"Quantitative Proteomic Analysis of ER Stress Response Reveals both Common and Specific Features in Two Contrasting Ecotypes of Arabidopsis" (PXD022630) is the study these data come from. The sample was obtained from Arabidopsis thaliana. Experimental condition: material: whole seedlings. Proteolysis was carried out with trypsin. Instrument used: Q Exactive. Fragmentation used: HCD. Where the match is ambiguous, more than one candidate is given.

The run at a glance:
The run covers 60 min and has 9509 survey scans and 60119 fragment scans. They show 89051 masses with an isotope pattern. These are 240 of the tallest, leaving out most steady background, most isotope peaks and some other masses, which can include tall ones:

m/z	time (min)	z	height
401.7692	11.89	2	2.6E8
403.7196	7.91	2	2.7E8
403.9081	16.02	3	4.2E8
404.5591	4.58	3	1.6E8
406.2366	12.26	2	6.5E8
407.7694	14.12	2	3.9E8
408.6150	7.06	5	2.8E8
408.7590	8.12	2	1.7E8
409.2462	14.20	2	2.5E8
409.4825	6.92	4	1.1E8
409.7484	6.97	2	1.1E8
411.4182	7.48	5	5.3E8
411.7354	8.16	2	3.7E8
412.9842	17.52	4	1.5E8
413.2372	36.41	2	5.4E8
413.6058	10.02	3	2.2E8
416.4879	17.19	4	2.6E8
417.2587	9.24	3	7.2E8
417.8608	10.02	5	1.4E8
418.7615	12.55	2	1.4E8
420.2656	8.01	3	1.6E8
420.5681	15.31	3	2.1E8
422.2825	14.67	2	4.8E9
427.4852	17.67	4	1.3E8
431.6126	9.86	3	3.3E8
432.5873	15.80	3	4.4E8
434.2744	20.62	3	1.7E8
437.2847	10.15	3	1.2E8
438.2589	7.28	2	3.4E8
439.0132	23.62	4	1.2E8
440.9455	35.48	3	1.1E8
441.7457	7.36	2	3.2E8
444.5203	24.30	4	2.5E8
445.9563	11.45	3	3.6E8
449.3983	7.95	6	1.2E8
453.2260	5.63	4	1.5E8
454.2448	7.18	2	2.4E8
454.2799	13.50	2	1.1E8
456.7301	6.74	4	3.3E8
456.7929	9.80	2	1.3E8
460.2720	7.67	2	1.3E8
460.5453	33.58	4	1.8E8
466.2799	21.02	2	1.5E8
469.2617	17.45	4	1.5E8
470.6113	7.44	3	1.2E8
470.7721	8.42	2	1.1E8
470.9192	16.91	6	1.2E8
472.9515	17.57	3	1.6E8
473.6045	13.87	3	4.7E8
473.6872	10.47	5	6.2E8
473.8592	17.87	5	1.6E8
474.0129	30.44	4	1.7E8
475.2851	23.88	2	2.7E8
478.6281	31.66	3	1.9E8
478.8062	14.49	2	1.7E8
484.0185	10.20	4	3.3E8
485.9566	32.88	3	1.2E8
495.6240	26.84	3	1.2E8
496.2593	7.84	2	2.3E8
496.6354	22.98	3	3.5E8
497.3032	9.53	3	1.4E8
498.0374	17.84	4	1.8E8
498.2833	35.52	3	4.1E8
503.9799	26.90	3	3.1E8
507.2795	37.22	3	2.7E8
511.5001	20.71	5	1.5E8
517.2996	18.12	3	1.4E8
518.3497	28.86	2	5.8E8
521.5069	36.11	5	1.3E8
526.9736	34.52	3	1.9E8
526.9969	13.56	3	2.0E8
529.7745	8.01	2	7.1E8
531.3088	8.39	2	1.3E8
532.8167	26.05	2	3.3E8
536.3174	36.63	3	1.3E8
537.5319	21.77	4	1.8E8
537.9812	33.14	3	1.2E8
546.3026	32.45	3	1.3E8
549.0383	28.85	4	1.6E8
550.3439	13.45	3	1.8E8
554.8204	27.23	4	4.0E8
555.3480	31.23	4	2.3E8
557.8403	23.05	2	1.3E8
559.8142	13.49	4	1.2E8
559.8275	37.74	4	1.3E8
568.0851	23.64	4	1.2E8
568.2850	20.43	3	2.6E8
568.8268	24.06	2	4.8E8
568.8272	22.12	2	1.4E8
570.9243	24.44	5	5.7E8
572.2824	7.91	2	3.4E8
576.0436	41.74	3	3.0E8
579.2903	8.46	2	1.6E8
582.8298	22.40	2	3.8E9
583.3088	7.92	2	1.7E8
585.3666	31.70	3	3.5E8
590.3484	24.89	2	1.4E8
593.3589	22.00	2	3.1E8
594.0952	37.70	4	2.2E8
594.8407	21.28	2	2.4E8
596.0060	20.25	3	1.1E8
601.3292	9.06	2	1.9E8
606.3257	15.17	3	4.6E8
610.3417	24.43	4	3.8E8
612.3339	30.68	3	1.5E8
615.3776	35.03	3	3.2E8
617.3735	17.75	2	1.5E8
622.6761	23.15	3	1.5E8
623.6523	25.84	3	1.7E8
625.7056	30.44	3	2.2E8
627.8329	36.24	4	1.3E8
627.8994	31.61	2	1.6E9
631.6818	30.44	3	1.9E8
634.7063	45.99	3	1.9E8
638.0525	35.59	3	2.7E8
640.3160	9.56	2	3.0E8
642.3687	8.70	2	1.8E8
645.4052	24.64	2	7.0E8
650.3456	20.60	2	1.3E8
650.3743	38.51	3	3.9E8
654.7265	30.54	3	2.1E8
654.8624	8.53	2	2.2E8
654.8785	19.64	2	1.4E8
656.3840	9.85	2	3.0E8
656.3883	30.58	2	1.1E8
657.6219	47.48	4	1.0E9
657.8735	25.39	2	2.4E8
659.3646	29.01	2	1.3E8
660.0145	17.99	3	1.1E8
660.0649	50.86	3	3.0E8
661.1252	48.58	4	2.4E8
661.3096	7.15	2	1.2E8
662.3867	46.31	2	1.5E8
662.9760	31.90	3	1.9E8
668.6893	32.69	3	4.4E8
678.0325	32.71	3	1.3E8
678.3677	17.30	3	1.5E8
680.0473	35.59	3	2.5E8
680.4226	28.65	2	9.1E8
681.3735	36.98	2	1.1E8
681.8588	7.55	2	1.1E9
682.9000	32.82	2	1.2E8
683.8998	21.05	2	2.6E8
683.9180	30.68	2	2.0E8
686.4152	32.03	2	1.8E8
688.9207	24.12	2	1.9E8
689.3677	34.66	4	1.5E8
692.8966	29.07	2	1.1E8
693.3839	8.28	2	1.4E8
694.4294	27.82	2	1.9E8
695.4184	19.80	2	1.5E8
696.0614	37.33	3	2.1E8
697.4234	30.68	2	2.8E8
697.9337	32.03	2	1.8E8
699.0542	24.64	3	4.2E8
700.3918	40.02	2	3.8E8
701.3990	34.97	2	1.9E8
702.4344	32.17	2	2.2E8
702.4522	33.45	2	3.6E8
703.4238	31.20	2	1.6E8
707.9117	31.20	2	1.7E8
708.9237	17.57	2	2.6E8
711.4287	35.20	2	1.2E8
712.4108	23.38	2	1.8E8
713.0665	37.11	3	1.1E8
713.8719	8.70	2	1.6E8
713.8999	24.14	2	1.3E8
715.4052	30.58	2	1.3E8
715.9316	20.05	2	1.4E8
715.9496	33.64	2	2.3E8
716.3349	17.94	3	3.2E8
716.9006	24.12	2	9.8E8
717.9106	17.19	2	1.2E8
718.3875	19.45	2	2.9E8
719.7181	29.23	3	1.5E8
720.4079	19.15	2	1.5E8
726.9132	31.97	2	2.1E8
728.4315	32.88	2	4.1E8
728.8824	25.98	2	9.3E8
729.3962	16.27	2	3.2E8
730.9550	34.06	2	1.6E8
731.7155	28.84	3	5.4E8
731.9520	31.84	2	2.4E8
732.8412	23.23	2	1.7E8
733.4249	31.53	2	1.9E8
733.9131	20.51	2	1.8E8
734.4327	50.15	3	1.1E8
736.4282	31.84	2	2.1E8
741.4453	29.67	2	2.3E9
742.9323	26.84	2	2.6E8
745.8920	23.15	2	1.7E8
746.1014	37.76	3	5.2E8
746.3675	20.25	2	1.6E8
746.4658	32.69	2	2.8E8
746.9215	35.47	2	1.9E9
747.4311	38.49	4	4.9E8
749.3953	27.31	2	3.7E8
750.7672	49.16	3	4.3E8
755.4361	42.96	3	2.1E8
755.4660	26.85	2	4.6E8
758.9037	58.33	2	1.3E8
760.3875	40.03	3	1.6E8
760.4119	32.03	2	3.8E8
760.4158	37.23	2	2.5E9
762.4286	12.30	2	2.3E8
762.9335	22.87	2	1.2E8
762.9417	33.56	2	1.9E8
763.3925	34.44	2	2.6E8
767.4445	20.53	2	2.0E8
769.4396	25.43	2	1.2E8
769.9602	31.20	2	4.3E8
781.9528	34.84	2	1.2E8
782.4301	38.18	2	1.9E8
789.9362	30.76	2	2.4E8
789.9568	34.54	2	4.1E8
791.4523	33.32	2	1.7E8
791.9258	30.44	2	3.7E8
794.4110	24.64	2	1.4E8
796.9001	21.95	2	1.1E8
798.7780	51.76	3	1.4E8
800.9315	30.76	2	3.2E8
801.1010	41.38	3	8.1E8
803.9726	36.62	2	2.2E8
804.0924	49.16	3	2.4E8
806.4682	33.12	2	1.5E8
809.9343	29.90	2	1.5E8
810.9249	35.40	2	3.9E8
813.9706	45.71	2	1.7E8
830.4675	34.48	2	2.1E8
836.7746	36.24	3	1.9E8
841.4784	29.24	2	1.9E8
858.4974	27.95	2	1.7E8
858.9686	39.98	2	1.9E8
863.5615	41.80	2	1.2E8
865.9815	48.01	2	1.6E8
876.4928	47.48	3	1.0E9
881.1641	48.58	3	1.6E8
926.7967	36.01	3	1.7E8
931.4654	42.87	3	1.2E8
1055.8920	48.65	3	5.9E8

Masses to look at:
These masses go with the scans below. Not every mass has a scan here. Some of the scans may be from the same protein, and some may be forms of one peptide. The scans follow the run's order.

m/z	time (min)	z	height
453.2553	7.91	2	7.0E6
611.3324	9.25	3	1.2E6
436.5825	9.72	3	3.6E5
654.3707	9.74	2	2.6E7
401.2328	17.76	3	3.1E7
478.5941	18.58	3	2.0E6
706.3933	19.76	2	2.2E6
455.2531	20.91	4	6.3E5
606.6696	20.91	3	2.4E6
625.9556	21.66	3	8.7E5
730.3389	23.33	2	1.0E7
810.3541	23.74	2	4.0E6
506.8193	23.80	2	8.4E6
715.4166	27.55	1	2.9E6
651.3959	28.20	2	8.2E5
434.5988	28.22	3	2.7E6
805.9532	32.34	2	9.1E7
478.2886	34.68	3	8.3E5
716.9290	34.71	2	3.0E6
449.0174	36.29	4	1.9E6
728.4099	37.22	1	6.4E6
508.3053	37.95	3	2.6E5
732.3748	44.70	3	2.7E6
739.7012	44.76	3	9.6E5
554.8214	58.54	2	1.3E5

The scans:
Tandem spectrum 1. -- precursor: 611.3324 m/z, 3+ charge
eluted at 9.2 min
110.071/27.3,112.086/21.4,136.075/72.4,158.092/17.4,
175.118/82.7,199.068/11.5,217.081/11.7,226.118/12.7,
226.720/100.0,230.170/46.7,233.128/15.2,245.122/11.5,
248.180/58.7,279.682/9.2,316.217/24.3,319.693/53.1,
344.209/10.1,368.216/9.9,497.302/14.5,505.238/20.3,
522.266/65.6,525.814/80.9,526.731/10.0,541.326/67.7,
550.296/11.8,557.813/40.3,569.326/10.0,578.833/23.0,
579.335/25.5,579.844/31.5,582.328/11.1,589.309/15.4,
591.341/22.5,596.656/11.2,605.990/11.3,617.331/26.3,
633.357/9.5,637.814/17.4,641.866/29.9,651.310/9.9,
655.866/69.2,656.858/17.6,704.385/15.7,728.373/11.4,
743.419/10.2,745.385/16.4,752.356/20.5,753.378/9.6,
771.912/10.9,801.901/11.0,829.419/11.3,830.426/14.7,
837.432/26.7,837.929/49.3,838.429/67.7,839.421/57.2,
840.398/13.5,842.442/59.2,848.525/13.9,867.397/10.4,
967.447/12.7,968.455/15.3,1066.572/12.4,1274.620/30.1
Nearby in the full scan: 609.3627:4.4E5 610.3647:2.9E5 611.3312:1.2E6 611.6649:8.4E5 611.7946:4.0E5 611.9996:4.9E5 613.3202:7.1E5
Rank 1: [TMT6plex]-ATRPPLQSTEPYSR (confidence 99%)
Fragment matches: immonium R-NH3 at 112.09, immonium Y at 136.08, y1-NH3+ at 158.09, y1+ at 175.12, tag ion at 230.17, y2-NH3+ at 245.12, b3++ at 279.68, b4-NH3++ at 319.69, b5-NH3++ at 368.22, b7++ at 497.30, y4-NH3+ at 505.24, y4+ at 522.27, b3-NH3+ at 541.33, b9-H2O++ at 582.33, y10++ at 589.31, b9++ at 591.34, y11++ at 637.81, y5+ at 651.31, b10++ at 655.87, b11++ at 704.39, y6+ at 752.36, b13++ at 829.42, b6-NH3+ at 848.53, y8+ at 967.45, y8+ 13C at 968.46, y11+ at 1274.62

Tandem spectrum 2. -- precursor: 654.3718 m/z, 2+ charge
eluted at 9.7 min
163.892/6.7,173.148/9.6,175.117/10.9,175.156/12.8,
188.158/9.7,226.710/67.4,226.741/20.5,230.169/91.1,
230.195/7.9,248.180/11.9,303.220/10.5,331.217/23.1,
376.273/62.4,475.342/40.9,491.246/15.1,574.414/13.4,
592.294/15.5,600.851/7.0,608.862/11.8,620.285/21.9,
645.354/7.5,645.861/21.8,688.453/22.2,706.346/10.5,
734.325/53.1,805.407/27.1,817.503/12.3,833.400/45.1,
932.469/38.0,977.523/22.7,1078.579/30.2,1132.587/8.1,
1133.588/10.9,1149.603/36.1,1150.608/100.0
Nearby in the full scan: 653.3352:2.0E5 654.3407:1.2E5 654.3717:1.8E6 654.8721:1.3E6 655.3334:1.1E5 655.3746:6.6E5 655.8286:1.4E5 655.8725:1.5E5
Rank 1: [TMT6plex]-TC[Carbamidomethyl]ENVVK[TMT6plex] (confidence 99%)
Fragment matches: tag ion at 230.17, a1+ at 303.22, b1+ at 331.22, y1+ at 376.27, y2+ at 475.34, b2+ at 491.25, y3+ at 574.41, a3+ at 592.29, b3+ at 620.29, prec-NH3++ at 645.86, y4+ at 688.45, a4+ at 706.35, b4+ at 734.33, a5+ at 805.41, y5+ at 817.50, b5+ at 833.40, b6+ at 932.47, y6+ at 977.52

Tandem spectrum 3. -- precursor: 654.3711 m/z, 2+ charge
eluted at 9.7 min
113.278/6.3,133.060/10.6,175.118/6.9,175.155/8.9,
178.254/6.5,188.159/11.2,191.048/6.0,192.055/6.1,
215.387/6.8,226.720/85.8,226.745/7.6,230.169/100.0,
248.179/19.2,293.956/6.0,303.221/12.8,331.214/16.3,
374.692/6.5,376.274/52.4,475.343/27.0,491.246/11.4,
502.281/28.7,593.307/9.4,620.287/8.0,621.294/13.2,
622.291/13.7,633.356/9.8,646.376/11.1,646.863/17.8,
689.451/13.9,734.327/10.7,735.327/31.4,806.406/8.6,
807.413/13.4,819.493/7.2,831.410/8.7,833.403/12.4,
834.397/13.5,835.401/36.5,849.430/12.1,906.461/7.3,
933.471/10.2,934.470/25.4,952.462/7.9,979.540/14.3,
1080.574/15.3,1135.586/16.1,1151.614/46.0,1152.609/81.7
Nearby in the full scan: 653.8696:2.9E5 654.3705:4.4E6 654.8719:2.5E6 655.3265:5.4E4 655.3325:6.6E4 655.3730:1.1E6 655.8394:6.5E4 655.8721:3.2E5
Same precursor as scan 2 and at about the same time. The peaks in common include that scan's b1+, b2+, b3+, b4+, b5+, y1+ and y2+.
Rank 1: [TMT6plex]-TC[Carbamidomethyl]ENVVK[TMT6plex] (confidence 99%)
Fragment matches: tag ion at 230.17, a1+ at 303.22, b1+ at 331.21, y1+ at 376.27, y2+ at 475.34, b2+ at 491.25, b3+ at 620.29, b4+ at 734.33, b5+ at 833.40

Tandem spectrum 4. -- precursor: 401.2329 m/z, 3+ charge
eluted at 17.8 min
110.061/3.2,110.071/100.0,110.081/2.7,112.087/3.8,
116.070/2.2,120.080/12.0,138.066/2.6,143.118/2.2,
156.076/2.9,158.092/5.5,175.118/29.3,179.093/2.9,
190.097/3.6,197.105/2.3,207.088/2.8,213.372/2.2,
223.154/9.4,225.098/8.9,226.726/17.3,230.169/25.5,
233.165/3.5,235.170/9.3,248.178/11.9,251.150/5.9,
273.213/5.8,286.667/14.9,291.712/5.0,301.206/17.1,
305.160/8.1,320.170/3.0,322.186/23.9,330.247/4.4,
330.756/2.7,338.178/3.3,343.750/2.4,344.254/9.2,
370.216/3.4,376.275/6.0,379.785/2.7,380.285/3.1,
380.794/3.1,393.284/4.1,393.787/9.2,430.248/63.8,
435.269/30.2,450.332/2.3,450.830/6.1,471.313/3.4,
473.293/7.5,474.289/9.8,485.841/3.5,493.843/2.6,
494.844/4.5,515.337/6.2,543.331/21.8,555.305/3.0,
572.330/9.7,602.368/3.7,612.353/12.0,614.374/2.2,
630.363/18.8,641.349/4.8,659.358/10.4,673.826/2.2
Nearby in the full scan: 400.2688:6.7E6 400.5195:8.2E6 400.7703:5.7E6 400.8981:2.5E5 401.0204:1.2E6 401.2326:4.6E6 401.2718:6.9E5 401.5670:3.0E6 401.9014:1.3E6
Rank 1: [TMT6plex]-AEISHIFR (confidence 99%)
Fragment matches: immonium H at 110.07, immonium R-NH3 at 112.09, immonium F at 120.08, y1-NH3+ at 158.09, y1+ at 175.12, SH-CO internal at 197.11, SH-H2O internal at 207.09, HI-CO internal at 223.15, SH internal at 225.10, tag ion at 230.17, HI internal at 251.15, a1+ at 273.21, y4++ at 286.67, b1+ at 301.21, y2-NH3+ at 305.16, ISH-H2O internal at 320.17, y2+ at 322.19, ISH internal at 338.18, b2+ at 430.25, y3+ at 435.27, a3+ at 515.34, b3+ at 543.33, y4-NH3+ at 555.31, y4+ at 572.33, a4+ at 602.37, b4-H2O+ at 612.35, b4+ at 630.36, y5-H2O+ at 641.35, y5+ at 659.36

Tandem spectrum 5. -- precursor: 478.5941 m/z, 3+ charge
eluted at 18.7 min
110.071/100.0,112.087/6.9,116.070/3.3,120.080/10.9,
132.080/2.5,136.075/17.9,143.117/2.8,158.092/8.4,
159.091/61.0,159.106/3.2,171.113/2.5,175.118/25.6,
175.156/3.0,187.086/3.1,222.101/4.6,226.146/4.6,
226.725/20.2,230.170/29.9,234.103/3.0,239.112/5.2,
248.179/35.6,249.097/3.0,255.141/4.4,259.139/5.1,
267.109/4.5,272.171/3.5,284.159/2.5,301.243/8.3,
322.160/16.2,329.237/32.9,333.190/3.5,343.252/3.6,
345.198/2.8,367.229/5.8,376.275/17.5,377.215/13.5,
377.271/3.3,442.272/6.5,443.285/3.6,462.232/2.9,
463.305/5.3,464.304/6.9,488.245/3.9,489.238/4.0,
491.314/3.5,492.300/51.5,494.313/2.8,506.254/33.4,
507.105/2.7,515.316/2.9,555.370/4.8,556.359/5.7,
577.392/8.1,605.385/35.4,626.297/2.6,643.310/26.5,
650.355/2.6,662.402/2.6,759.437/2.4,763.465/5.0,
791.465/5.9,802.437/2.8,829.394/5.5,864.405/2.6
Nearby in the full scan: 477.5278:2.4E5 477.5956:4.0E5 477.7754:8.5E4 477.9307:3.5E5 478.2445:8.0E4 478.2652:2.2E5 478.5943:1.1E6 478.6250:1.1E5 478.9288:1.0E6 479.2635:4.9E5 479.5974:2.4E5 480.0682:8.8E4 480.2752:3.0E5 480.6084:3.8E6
Rank 1: [TMT6plex]-VYLWHETTR (confidence 99%)
Fragment matches: immonium H at 110.07, immonium R-NH3 at 112.09, immonium Y at 136.08, y1-NH3+ at 158.09, immonium W at 159.09, y1+ at 175.12, tag ion at 230.17, HE-CO internal at 239.11, HE-H2O internal at 249.10, y2-NH3+ at 259.14, HE internal at 267.11, a1+ at 301.24, y5++ at 322.16, b1+ at 329.24, y3+ at 377.22, a2+ at 464.30, y4-H2O+ at 488.25, b2+ at 492.30, y4+ at 506.25, a3+ at 577.39, b3+ at 605.39, y5+ at 643.31, a4+ at 763.47, b4+ at 791.47, y6+ at 829.39

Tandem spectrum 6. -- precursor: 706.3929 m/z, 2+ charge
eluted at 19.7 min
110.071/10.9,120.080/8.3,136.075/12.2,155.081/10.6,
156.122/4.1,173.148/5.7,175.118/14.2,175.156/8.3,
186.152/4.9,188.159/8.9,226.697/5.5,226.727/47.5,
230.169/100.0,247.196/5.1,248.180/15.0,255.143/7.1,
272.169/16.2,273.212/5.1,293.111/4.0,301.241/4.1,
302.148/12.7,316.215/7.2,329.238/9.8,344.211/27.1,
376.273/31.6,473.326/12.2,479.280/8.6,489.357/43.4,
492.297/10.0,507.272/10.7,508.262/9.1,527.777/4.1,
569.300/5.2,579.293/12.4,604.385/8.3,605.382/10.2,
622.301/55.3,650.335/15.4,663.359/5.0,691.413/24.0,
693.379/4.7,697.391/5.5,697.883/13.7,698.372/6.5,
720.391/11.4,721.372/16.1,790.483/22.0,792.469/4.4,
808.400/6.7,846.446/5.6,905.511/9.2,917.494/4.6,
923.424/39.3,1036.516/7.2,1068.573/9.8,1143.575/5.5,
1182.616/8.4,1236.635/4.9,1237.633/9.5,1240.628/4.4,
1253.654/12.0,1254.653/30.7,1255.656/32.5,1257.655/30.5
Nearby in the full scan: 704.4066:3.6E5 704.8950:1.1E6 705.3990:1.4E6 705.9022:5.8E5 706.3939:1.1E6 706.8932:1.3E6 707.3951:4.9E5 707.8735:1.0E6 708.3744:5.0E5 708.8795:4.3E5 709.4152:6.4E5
Rank 1: [TMT6plex]-NYDVSDLK[TMT6plex] (confidence 99%)
Fragment matches: immonium Y at 136.08, tag ion at 230.17, a1+ at 316.22, b1+ at 344.21, y1+ at 376.27, a2+ at 479.28, y2+ at 489.36, b2+ at 507.27, y3+ at 604.39, b3+ at 622.30, y4+ at 691.41, a4+ at 693.38, prec-H2O++ at 697.39, prec-NH3++ at 697.88, b4+ at 721.37, y5+ at 790.48, b5+ at 808.40, y6+ at 905.51, b6+ at 923.42, b7+ at 1036.52, y7+ at 1068.57

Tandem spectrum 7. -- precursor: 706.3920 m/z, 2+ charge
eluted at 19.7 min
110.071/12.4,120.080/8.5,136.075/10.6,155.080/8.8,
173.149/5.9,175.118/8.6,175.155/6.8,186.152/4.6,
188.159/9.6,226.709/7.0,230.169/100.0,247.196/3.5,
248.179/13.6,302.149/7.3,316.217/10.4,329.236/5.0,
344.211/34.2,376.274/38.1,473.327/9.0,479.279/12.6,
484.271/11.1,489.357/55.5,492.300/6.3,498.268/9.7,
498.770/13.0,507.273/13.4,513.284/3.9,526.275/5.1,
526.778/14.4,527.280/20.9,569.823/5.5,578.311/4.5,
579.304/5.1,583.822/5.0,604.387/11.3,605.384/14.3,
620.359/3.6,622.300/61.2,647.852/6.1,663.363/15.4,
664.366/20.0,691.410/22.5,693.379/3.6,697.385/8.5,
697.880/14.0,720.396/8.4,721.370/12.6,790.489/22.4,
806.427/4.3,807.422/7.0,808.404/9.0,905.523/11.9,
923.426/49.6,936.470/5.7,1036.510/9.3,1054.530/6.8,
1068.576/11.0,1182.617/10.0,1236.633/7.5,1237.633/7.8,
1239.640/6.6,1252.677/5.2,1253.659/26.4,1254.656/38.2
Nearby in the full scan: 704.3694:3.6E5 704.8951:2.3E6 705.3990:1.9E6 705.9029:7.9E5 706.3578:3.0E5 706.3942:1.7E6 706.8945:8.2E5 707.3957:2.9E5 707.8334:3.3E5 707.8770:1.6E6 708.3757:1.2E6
Same precursor as scan 6 and at about the same time. The peaks in common include scan 6's b7+, y1+, y2+, y3+, y4+, y5+, y6+ and y7+.
Rank 1: [TMT6plex]-NYDVSDLK[TMT6plex] (confidence 99%)
Fragment matches: immonium Y at 136.08, tag ion at 230.17, a1+ at 316.22, b1+ at 344.21, y1+ at 376.27, a2+ at 479.28, y2+ at 489.36, b2+ at 507.27, y7-NH3++ at 526.28, y3+ at 604.39, b3+ at 622.30, y4+ at 691.41, a4+ at 693.38, prec-H2O++ at 697.39, prec-NH3++ at 697.88, b4+ at 721.37, y5+ at 790.49, b5+ at 808.40, y6+ at 905.52, b6+ at 923.43, b7+ at 1036.51, y7+ at 1068.58

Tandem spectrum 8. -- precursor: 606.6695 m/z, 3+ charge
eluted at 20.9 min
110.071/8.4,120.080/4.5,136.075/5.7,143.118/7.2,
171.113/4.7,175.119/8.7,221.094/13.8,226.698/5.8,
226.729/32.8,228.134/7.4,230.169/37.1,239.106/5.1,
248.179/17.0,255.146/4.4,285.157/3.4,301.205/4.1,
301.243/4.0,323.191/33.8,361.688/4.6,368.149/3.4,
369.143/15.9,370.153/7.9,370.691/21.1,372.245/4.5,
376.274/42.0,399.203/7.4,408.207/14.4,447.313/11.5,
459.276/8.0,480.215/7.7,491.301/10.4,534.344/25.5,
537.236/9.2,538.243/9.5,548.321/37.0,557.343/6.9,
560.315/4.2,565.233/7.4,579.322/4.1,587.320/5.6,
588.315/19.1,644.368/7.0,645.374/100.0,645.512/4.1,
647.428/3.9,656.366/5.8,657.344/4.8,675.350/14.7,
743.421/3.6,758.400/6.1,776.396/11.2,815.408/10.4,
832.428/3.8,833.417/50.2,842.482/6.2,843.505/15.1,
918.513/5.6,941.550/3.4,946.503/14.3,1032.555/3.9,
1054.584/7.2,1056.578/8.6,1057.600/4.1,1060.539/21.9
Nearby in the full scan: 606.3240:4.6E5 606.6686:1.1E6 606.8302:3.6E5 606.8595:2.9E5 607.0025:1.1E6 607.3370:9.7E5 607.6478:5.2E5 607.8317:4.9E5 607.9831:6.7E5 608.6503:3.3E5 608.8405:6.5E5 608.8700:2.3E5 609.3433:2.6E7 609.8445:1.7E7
Rank 1: [TMT6plex]-AASESTGLNLPGDK[TMT6plex] (confidence 99%)
Fragment matches: GL-CO internal at 143.12, GL internal at 171.11, LN internal at 228.13, tag ion at 230.17, GLN internal at 285.16, b1+ at 301.21, y4++ at 323.19, b2+ at 372.25, y1+ at 376.27, b3+ at 459.28, y2+ at 491.30, y3+ at 548.32, a4+ at 560.32, b4+ at 588.32, y4+ at 645.37, b5-H2O+ at 657.34, b5+ at 675.35, b6+ at 776.40, b7-H2O+ at 815.41, b7+ at 833.42, a8+ at 918.51, b8+ at 946.50, a9+ at 1032.56, b9+ at 1060.54

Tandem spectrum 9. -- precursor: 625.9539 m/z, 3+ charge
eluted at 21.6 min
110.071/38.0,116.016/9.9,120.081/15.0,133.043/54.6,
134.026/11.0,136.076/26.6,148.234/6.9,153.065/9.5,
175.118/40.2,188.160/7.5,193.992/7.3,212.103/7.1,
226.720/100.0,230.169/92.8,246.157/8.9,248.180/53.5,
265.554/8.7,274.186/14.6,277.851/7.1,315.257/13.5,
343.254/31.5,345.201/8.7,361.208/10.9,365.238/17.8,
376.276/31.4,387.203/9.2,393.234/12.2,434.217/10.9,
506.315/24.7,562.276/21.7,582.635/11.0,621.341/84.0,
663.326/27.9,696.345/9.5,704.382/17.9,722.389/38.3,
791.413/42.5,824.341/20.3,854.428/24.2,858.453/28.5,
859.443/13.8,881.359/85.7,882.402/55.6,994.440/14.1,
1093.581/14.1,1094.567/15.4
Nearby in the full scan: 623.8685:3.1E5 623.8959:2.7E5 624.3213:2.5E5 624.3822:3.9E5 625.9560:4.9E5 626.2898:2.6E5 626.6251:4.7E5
Rank 1: [TMT6plex]-IYDTC[Carbamidomethyl]IGC[Carbamidomethyl]TQ[Deamidated]C[Carbamidomethyl]VR (confidence 55%)
Fragment matches: immonium C(cam) at 133.04, immonium Y at 136.08, y1+ at 175.12, tag ion at 230.17, y2+ at 274.19, a1+ at 315.26, b1+ at 343.25, y3+ at 434.22, b2+ at 506.32, b3+ at 621.34, b4-H2O+ at 704.38, b4+ at 722.39, y6+ at 824.34, y7+ at 881.36, y8+ at 994.44

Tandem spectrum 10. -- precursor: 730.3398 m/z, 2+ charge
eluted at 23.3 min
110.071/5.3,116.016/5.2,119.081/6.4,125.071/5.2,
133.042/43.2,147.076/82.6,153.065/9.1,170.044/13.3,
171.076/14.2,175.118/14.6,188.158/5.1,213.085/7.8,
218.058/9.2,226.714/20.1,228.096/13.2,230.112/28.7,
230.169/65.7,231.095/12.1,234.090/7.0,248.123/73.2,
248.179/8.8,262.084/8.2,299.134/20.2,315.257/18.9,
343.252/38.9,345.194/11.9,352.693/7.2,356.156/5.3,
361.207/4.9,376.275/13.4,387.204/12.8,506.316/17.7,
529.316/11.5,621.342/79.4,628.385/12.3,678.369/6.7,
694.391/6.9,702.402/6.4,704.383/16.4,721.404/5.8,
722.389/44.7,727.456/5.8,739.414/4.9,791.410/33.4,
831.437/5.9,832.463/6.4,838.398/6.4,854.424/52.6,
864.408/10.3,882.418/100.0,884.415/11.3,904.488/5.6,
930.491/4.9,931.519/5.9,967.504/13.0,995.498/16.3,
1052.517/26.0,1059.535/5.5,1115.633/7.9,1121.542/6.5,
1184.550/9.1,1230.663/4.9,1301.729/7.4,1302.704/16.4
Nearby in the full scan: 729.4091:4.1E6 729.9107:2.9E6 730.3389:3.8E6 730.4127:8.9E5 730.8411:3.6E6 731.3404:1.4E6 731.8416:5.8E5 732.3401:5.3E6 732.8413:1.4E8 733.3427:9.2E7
Rank 1: [TMT6plex]-IYDTC[Carbamidomethyl]IGC[Carbamidomethyl]TQ (confidence 99%)
Fragment matches: immonium C(cam) at 133.04, y1+ at 147.08, GC[Carbamidomethyl] internal at 218.06, y2-H2O+ at 230.11, tag ion at 230.17, y2-NH3+ at 231.10, TC[Carbamidomethyl]-CO internal at 234.09, y2+ at 248.12, TC[Carbamidomethyl] internal at 262.08, a1+ at 315.26, b1+ at 343.25, b2+ at 506.32, b3+ at 621.34, a4+ at 694.39, b4-H2O+ at 704.38, b4+ at 722.39, a5+ at 854.42, b5-H2O+ at 864.41, b5+ at 882.42, a6+ at 967.50, b6+ at 995.50, b7+ at 1052.52

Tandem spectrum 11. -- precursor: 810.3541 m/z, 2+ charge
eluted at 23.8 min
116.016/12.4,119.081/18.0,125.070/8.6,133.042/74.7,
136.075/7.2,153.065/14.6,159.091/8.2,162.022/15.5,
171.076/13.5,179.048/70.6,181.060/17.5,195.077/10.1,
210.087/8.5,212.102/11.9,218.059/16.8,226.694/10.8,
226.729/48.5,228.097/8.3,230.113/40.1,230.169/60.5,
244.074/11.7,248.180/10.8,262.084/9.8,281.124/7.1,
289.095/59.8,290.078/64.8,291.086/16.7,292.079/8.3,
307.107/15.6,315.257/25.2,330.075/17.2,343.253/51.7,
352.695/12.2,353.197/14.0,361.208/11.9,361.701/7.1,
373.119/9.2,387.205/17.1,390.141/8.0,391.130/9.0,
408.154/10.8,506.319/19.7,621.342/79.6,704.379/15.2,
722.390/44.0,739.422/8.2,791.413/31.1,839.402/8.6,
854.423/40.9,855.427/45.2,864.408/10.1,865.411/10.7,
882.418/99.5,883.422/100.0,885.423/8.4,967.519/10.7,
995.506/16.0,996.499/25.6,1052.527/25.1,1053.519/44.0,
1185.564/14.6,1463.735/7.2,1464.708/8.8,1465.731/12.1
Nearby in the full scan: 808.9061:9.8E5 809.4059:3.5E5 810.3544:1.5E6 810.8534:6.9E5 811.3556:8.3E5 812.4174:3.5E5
Compared with scan 10, the neutral mass is about 160.03 Da heavier. Shared peaks include that scan's b1+, b2+, b3+, b4+, b5+, b6+ and b7+. Moved by the same mass: that scan's y1+ to 307.11 (y2+ here), y2+ to 408.15 (y3+ here).
Rank 1: [TMT6plex]-IYDTC[Carbamidomethyl]IGC[Carbamidomethyl]TQC[Carbamidomethyl] (confidence 99%)
Fragment matches: immonium C(cam) at 133.04, immonium Y at 136.08, y1+ at 179.05, tag ion at 230.17, y2-H2O+ at 289.10, y2-NH3+ at 290.08, y2-NH3+ 13C at 291.09, y2+ at 307.11, a1+ at 315.26, b1+ at 343.25, y3-H2O+ at 390.14, y3-NH3+ at 391.13, y3+ at 408.15, b2+ at 506.32, b3+ at 621.34, b4-H2O+ at 704.38, b4+ at 722.39, a5+ at 854.42, b5-H2O+ at 864.41, b5-H2O+ 13C at 865.41, b5+ at 882.42, b5+ 13C at 883.42, a6+ at 967.52, b6+ at 995.51, b7+ at 1052.53

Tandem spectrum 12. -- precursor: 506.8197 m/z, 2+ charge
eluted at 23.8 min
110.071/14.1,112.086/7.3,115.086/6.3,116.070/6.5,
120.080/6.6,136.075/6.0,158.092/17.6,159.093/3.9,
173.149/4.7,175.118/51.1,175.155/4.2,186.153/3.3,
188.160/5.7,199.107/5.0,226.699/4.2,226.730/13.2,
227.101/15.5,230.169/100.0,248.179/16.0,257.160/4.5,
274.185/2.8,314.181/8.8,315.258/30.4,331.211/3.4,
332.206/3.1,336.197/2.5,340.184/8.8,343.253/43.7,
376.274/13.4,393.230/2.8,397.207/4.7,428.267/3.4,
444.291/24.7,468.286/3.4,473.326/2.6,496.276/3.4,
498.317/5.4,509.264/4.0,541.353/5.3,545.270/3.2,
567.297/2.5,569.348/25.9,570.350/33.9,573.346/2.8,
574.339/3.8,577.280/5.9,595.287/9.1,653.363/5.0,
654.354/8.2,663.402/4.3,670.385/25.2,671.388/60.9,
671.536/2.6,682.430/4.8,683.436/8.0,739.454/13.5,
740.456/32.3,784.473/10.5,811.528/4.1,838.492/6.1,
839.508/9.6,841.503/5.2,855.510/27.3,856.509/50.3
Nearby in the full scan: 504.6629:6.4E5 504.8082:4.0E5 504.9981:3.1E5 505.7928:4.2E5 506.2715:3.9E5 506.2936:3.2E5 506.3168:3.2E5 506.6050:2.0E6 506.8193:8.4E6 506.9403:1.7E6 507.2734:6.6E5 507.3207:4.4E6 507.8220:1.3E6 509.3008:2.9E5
Rank 1: [TMT6plex]-LPEIGVR (confidence 99%)
Fragment matches: immonium R-NH3 at 112.09, y1-NH3+ at 158.09, y1-NH3+ 13C at 159.09, y1+ at 175.12, tag ion at 230.17, y2-NH3+ at 257.16, y2+ at 274.19, y3-NH3+ at 314.18, a1+ at 315.26, y3+ at 331.21, PEI internal at 340.18, b1+ at 343.25, PEIG internal at 397.21, y4+ at 444.29, PEIGV internal at 496.28, a3+ at 541.35, b3+ at 569.35, y6-NH3+ at 653.36, y6+ at 670.39, b4+ at 682.43, b5+ at 739.45

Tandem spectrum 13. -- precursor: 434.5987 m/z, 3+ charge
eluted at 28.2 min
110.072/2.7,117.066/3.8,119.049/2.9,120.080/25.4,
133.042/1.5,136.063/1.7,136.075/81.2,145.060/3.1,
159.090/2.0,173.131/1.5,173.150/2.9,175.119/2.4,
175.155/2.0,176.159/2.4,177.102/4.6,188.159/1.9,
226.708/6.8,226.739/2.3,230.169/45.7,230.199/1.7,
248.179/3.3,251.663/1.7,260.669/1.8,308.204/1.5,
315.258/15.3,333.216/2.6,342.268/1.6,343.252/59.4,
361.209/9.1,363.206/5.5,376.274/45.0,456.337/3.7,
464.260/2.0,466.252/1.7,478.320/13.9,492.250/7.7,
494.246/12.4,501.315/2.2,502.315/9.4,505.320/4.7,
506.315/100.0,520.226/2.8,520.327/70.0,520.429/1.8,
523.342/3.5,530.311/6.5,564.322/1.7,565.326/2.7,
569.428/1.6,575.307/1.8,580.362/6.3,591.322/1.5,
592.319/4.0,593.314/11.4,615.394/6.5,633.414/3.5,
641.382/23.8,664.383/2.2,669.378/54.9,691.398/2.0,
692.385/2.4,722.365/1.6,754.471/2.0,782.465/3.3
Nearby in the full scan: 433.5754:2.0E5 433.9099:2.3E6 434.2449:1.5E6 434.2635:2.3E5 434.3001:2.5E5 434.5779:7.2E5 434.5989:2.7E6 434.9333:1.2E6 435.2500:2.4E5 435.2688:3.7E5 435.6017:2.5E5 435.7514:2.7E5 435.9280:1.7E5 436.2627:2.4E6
Rank 1: [TMT6plex]-LYYLSGK[TMT6plex] (confidence 95%)
Fragment matches: SG-CO internal at 117.07, immonium Y at 136.08, SG internal at 145.06, tag ion at 230.17, y3-H2O++ at 251.66, y3++ at 260.67, y4-H2O++ at 308.20, a1+ at 315.26, b1+ at 343.25, y1+ at 376.27, a2+ at 478.32, y3-H2O+ at 502.32, b2+ at 506.32, y3+ at 520.33, y4-H2O+ at 615.39, y4+ at 633.41, a3+ at 641.38, b3+ at 669.38, a4+ at 754.47, b4+ at 782.47

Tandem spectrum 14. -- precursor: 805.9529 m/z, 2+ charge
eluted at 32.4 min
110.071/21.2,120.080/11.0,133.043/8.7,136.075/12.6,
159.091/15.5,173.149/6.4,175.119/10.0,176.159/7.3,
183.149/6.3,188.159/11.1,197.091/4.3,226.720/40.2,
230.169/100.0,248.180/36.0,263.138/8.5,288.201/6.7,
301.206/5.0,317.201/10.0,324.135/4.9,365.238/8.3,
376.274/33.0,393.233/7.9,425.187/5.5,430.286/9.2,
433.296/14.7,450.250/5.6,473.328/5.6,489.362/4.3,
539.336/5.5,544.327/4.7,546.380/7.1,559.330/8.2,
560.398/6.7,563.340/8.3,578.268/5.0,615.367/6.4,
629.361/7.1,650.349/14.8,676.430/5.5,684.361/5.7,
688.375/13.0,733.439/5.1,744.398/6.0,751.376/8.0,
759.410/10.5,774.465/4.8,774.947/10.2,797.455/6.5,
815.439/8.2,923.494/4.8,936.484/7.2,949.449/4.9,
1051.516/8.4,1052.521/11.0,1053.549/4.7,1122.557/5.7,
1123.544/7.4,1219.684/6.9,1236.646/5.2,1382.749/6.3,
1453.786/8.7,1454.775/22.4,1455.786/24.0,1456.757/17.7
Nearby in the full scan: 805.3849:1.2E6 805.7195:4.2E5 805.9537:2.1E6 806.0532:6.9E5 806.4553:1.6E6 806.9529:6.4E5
Rank 1: [TMT6plex]-SLEEAYEALK[TMT6plex] (confidence 99%)
Fragment matches: immonium Y at 136.08, tag ion at 230.17, b1+ at 317.20, y1+ at 376.27, b2+ at 430.29, y2+ at 489.36, b3+ at 559.33, y3+ at 560.40, b4+ at 688.38, b5+ at 759.41, prec-NH3++ at 797.46, b7+ at 1051.52, b7+ 13C at 1052.52, b8+ at 1122.56, b8+ 13C at 1123.54

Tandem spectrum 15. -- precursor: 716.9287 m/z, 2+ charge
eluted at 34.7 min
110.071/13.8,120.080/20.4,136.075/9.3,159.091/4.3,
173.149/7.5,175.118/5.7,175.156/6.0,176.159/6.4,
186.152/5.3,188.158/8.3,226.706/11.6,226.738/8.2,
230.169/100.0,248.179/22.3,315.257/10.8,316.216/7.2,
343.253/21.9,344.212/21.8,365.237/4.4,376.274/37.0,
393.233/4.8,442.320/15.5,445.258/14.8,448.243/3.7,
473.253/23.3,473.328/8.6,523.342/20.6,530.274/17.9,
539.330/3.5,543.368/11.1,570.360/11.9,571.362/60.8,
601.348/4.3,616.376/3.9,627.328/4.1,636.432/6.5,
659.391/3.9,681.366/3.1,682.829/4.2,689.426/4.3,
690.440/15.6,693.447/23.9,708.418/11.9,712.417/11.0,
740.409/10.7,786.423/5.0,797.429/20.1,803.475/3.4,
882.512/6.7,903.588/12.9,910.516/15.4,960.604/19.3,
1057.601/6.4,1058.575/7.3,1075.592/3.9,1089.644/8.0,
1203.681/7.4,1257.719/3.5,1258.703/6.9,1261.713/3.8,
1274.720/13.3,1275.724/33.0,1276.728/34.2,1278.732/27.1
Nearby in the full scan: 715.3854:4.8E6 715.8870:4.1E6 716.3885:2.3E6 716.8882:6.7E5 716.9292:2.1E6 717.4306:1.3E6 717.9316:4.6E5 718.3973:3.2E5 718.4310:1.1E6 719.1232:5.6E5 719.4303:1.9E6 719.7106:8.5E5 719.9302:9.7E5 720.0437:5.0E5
Rank 1: [TMT6plex]-NEGPLGLFK[TMT6plex] (confidence 99%)
Fragment matches: immonium F at 120.08, tag ion at 230.17, a1+ at 316.22, b1+ at 344.21, y1+ at 376.27, a2+ at 445.26, b2+ at 473.25, y2+ at 523.34, b3+ at 530.27, b4+ at 627.33, y3+ at 636.43, y4+ at 693.45, prec-NH3++ at 708.42, a5+ at 712.42, b5+ at 740.41, b6+ at 797.43, a7+ at 882.51, y6+ at 903.59, b7+ at 910.52, y7+ at 960.60, y8+ at 1089.64

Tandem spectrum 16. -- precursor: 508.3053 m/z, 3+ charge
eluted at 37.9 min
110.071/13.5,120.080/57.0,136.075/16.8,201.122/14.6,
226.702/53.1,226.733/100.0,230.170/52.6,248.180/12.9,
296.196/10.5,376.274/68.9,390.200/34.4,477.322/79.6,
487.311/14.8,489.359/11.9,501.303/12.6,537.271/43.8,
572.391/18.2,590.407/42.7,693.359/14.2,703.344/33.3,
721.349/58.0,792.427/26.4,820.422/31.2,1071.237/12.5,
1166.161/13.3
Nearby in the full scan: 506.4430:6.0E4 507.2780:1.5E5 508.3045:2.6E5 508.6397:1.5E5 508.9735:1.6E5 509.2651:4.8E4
Rank 1: [TMT6plex]-C[Carbamidomethyl]FPSVLLTK[TMT6plex] (confidence 99%)
Fragment matches: immonium F at 120.08, tag ion at 230.17, y1+ at 376.27, b1+ at 390.20, y2+ at 477.32, b2+ at 537.27, y3-H2O+ at 572.39, y3+ at 590.41, a4+ at 693.36, b4-H2O+ at 703.34, b4+ at 721.35, a5+ at 792.43, b5+ at 820.42

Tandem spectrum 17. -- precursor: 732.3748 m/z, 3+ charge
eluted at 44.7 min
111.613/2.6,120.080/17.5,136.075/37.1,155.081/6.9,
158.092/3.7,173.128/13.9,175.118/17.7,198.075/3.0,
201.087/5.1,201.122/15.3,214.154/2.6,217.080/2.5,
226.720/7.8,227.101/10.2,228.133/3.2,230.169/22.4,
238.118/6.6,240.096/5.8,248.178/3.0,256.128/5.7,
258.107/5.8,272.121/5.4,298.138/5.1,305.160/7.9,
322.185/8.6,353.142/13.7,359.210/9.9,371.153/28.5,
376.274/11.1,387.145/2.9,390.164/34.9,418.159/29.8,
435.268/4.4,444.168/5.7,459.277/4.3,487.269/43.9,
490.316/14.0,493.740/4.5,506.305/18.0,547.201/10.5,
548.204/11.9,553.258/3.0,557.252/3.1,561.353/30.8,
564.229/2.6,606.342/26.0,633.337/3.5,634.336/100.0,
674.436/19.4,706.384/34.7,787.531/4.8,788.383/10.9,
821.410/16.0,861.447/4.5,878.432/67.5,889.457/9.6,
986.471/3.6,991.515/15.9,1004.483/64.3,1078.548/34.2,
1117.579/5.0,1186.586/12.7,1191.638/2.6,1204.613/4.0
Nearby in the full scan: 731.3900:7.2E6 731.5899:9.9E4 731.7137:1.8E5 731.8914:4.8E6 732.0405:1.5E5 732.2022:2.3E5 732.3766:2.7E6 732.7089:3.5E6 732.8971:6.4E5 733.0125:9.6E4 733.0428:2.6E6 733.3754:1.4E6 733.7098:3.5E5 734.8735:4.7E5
Rank 1: [TMT6plex]-EQFPGTDISLGDAEAIFR (confidence 99%)
Fragment matches: immonium F at 120.08, PG internal at 155.08, y1-NH3+ at 158.09, IS-CO internal at 173.13, y1+ at 175.12, AE internal at 201.09, IS internal at 201.12, TD internal at 217.08, tag ion at 230.17, PGT-H2O internal at 238.12, PGT internal at 256.13, AEA internal at 272.12, y2-NH3+ at 305.16, y2+ at 322.19, b1+ at 359.21, PGTD internal at 371.15, DAEA internal at 387.15, y3+ at 435.27, a2+ at 459.28, b2+ at 487.27, y4+ at 506.31, a3+ at 606.34, b3+ at 634.34, y6+ at 706.38, y7+ at 821.41, y8+ at 878.43, b6+ at 889.46, b7-H2O+ at 986.47, y9+ at 991.52, b7+ at 1004.48, y10+ at 1078.55, b9-H2O+ at 1186.59, y11+ at 1191.64

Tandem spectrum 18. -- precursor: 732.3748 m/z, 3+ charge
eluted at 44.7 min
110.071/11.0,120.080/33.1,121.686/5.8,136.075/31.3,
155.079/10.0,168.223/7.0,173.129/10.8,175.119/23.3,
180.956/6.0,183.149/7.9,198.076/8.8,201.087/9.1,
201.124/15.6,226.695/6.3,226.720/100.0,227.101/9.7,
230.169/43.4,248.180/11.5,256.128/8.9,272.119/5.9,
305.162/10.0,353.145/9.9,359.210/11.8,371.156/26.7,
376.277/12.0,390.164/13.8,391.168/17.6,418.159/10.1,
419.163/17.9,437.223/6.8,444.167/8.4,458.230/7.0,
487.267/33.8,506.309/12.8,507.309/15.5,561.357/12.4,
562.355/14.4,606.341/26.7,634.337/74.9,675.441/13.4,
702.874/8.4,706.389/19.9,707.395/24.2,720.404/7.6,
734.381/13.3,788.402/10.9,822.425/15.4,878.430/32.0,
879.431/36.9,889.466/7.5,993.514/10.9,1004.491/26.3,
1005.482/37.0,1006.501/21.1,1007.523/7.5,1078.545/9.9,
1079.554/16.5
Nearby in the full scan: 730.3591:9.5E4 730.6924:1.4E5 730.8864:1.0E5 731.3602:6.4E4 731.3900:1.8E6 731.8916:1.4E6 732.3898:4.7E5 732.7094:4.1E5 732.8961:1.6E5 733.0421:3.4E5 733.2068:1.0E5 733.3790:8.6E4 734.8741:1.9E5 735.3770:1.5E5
The same precursor as scan 17 and at about the same time. Shared peaks include that scan's b3+, b6+, b7+, y1+, y4+, y6+, y8+ and y10+.
Rank 1: [TMT6plex]-EQFPGTDISLGDAEAIFR (confidence 99%)
Fragment matches: immonium F at 120.08, y1+ at 175.12, tag ion at 230.17, PGT internal at 256.13, AEA internal at 272.12, y2-NH3+ at 305.16, b1+ at 359.21, PGTD internal at 371.16, b2+ at 487.27, y4+ at 506.31, a3+ at 606.34, b3+ at 634.34, y6+ at 706.39, b5+ at 788.40, y8+ at 878.43, b6+ at 889.47, b7+ at 1004.49, y10+ at 1078.55

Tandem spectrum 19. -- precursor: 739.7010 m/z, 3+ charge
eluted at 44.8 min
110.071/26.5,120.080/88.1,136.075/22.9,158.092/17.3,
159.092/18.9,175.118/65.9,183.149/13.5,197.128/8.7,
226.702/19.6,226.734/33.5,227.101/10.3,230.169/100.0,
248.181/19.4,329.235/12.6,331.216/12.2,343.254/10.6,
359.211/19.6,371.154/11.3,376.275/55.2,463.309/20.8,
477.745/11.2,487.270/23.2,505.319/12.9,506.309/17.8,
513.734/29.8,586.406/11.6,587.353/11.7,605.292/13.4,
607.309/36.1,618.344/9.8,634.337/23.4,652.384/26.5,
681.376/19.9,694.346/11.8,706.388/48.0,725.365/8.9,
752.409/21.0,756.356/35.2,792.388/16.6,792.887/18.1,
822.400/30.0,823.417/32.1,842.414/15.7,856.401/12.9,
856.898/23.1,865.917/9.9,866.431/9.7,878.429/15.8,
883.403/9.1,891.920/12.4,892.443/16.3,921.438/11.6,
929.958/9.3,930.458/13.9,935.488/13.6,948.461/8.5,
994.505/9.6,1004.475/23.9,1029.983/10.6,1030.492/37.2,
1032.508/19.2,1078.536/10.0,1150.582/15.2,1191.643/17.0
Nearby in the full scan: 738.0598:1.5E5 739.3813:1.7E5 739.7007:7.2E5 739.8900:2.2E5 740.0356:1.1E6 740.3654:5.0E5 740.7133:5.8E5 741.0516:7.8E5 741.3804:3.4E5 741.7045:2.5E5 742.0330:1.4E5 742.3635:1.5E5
Relative to scan 17, the neutral mass is about 21.98 Da heavier. Recurring here: that scan's b2+, b3+, y1+, y4+, y6+, y8+, y10+ and y11+.
Rank 1: [TMT6plex]-EQFPGTDISLGDAEAIFR with a sodium ion in place of a proton (+21.982 Da); the site is not settled (confidence 90%)
Fragment matches: immonium F at 120.08, y1-NH3+ at 158.09, y1+ at 175.12, tag ion at 230.17, a1+ at 331.22, b1+ at 359.21, b2+ at 487.27, y4+ at 506.31, b3+ at 634.34, y6+ at 706.39, y15++ at 792.39, y15++ 13C at 792.89, y16-H2O++ at 856.90, y16++ at 865.92, y16++ 13C at 866.43, y8+ at 878.43, y17-NH3++ at 921.44, y17++ at 929.96, y17++ 13C at 930.46, y10+ at 1078.54, y11+ at 1191.64

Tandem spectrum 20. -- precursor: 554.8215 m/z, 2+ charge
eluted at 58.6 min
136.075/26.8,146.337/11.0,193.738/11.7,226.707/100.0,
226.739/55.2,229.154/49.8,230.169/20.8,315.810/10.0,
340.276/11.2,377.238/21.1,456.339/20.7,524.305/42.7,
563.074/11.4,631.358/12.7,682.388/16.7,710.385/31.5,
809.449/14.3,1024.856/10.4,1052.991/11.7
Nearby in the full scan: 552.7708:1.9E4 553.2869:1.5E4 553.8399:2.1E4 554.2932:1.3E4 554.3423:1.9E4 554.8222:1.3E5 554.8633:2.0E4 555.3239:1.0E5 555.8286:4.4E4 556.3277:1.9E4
Rank 1: [TMT6plex]-FFWVAPL (confidence 99%)
Fragment matches: y2+ at 229.15, tag ion at 230.17, b1+ at 377.24, b2+ at 524.31, a3+ at 682.39, b3+ at 710.39, b4+ at 809.45

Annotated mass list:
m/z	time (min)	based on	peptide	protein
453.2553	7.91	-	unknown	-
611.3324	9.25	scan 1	[TMT6plex]-ATRPPLQSTEPYSR	RPN2
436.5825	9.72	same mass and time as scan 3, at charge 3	[TMT6plex]-TC[Carbamidomethyl]ENVVK[TMT6plex]	RPN2
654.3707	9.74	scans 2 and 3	[TMT6plex]-TC[Carbamidomethyl]ENVVK[TMT6plex]	RPN2
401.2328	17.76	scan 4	[TMT6plex]-AEISHIFR	RPN2
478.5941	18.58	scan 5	[TMT6plex]-VYLWHETTR	psaC
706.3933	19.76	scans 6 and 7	[TMT6plex]-NYDVSDLK[TMT6plex]	hypothetical protein (A0A7G2ENN3)
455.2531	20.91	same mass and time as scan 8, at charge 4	[TMT6plex]-AASESTGLNLPGDK[TMT6plex]	RPN2
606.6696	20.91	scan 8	[TMT6plex]-AASESTGLNLPGDK[TMT6plex]	RPN2
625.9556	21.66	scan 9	[TMT6plex]-IYDTC[Carbamidomethyl]IGC[Carbamidomethyl]TQ[Deamidated]C[Carbamidomethyl]VR (uncertain)	psaC, if the peptide is right
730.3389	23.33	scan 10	[TMT6plex]-IYDTC[Carbamidomethyl]IGC[Carbamidomethyl]TQ	psaC
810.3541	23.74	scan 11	[TMT6plex]-IYDTC[Carbamidomethyl]IGC[Carbamidomethyl]TQC[Carbamidomethyl]	psaC
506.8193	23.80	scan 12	[TMT6plex]-LPEIGVR	Putative mitochondrial carrier protein (Q9SJ70)
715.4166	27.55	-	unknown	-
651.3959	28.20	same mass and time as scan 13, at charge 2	[TMT6plex]-LYYLSGK[TMT6plex]	RPN2
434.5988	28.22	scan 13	[TMT6plex]-LYYLSGK[TMT6plex]	RPN2
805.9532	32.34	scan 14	[TMT6plex]-SLEEAYEALK[TMT6plex]	RPN2
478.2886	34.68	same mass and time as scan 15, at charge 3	[TMT6plex]-NEGPLGLFK[TMT6plex]	Putative mitochondrial carrier protein (Q9SJ70)
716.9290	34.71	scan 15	[TMT6plex]-NEGPLGLFK[TMT6plex]	Putative mitochondrial carrier protein (Q9SJ70)
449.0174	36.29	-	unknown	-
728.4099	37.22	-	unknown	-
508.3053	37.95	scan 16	[TMT6plex]-C[Carbamidomethyl]FPSVLLTK[TMT6plex]	hypothetical protein (A0A7G2ENN3)
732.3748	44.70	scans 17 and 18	[TMT6plex]-EQFPGTDISLGDAEAIFR	a variant or close relative of RPN2
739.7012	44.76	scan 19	[TMT6plex]-EQFPGTDISLGDAEAIFR and a sodium ion in place of a proton (+21.982 Da), position not fixed by the fragments	a variant or close relative of RPN2
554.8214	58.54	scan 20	[TMT6plex]-FFWVAPL	Putative mitochondrial carrier protein (Q9SJ70)

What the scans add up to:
- Scans 1, 2, 3, 4, 8, 13, 14, 17, 18 and 19: 7 peptides of Dolichyl-diphosphooligosaccharide--protein glycosyltransferase subunit 2 (RPN2, Q93Z16) or of its close relatives.
- Scans 5, 10 and 11: 3 peptides of Photosystem I iron-sulfur center (psaC, P62090). These scans cover residues 7-17 and 67-75 of its 81 residues. Scan 9 may belong here too.
- Scans 6, 7 and 16: 2 peptides of hypothetical protein (AT9943_LOCUS11697, A0A7G2ENN3). These scans cover residues 465-472 and 492-500 of its 639 residues.
- Scans 12, 15 and 20: 3 peptides of Putative mitochondrial carrier protein (At2g35800, Q9SJ70). These scans cover residues 583-589, 791-799 and 805-811 of its 844 residues.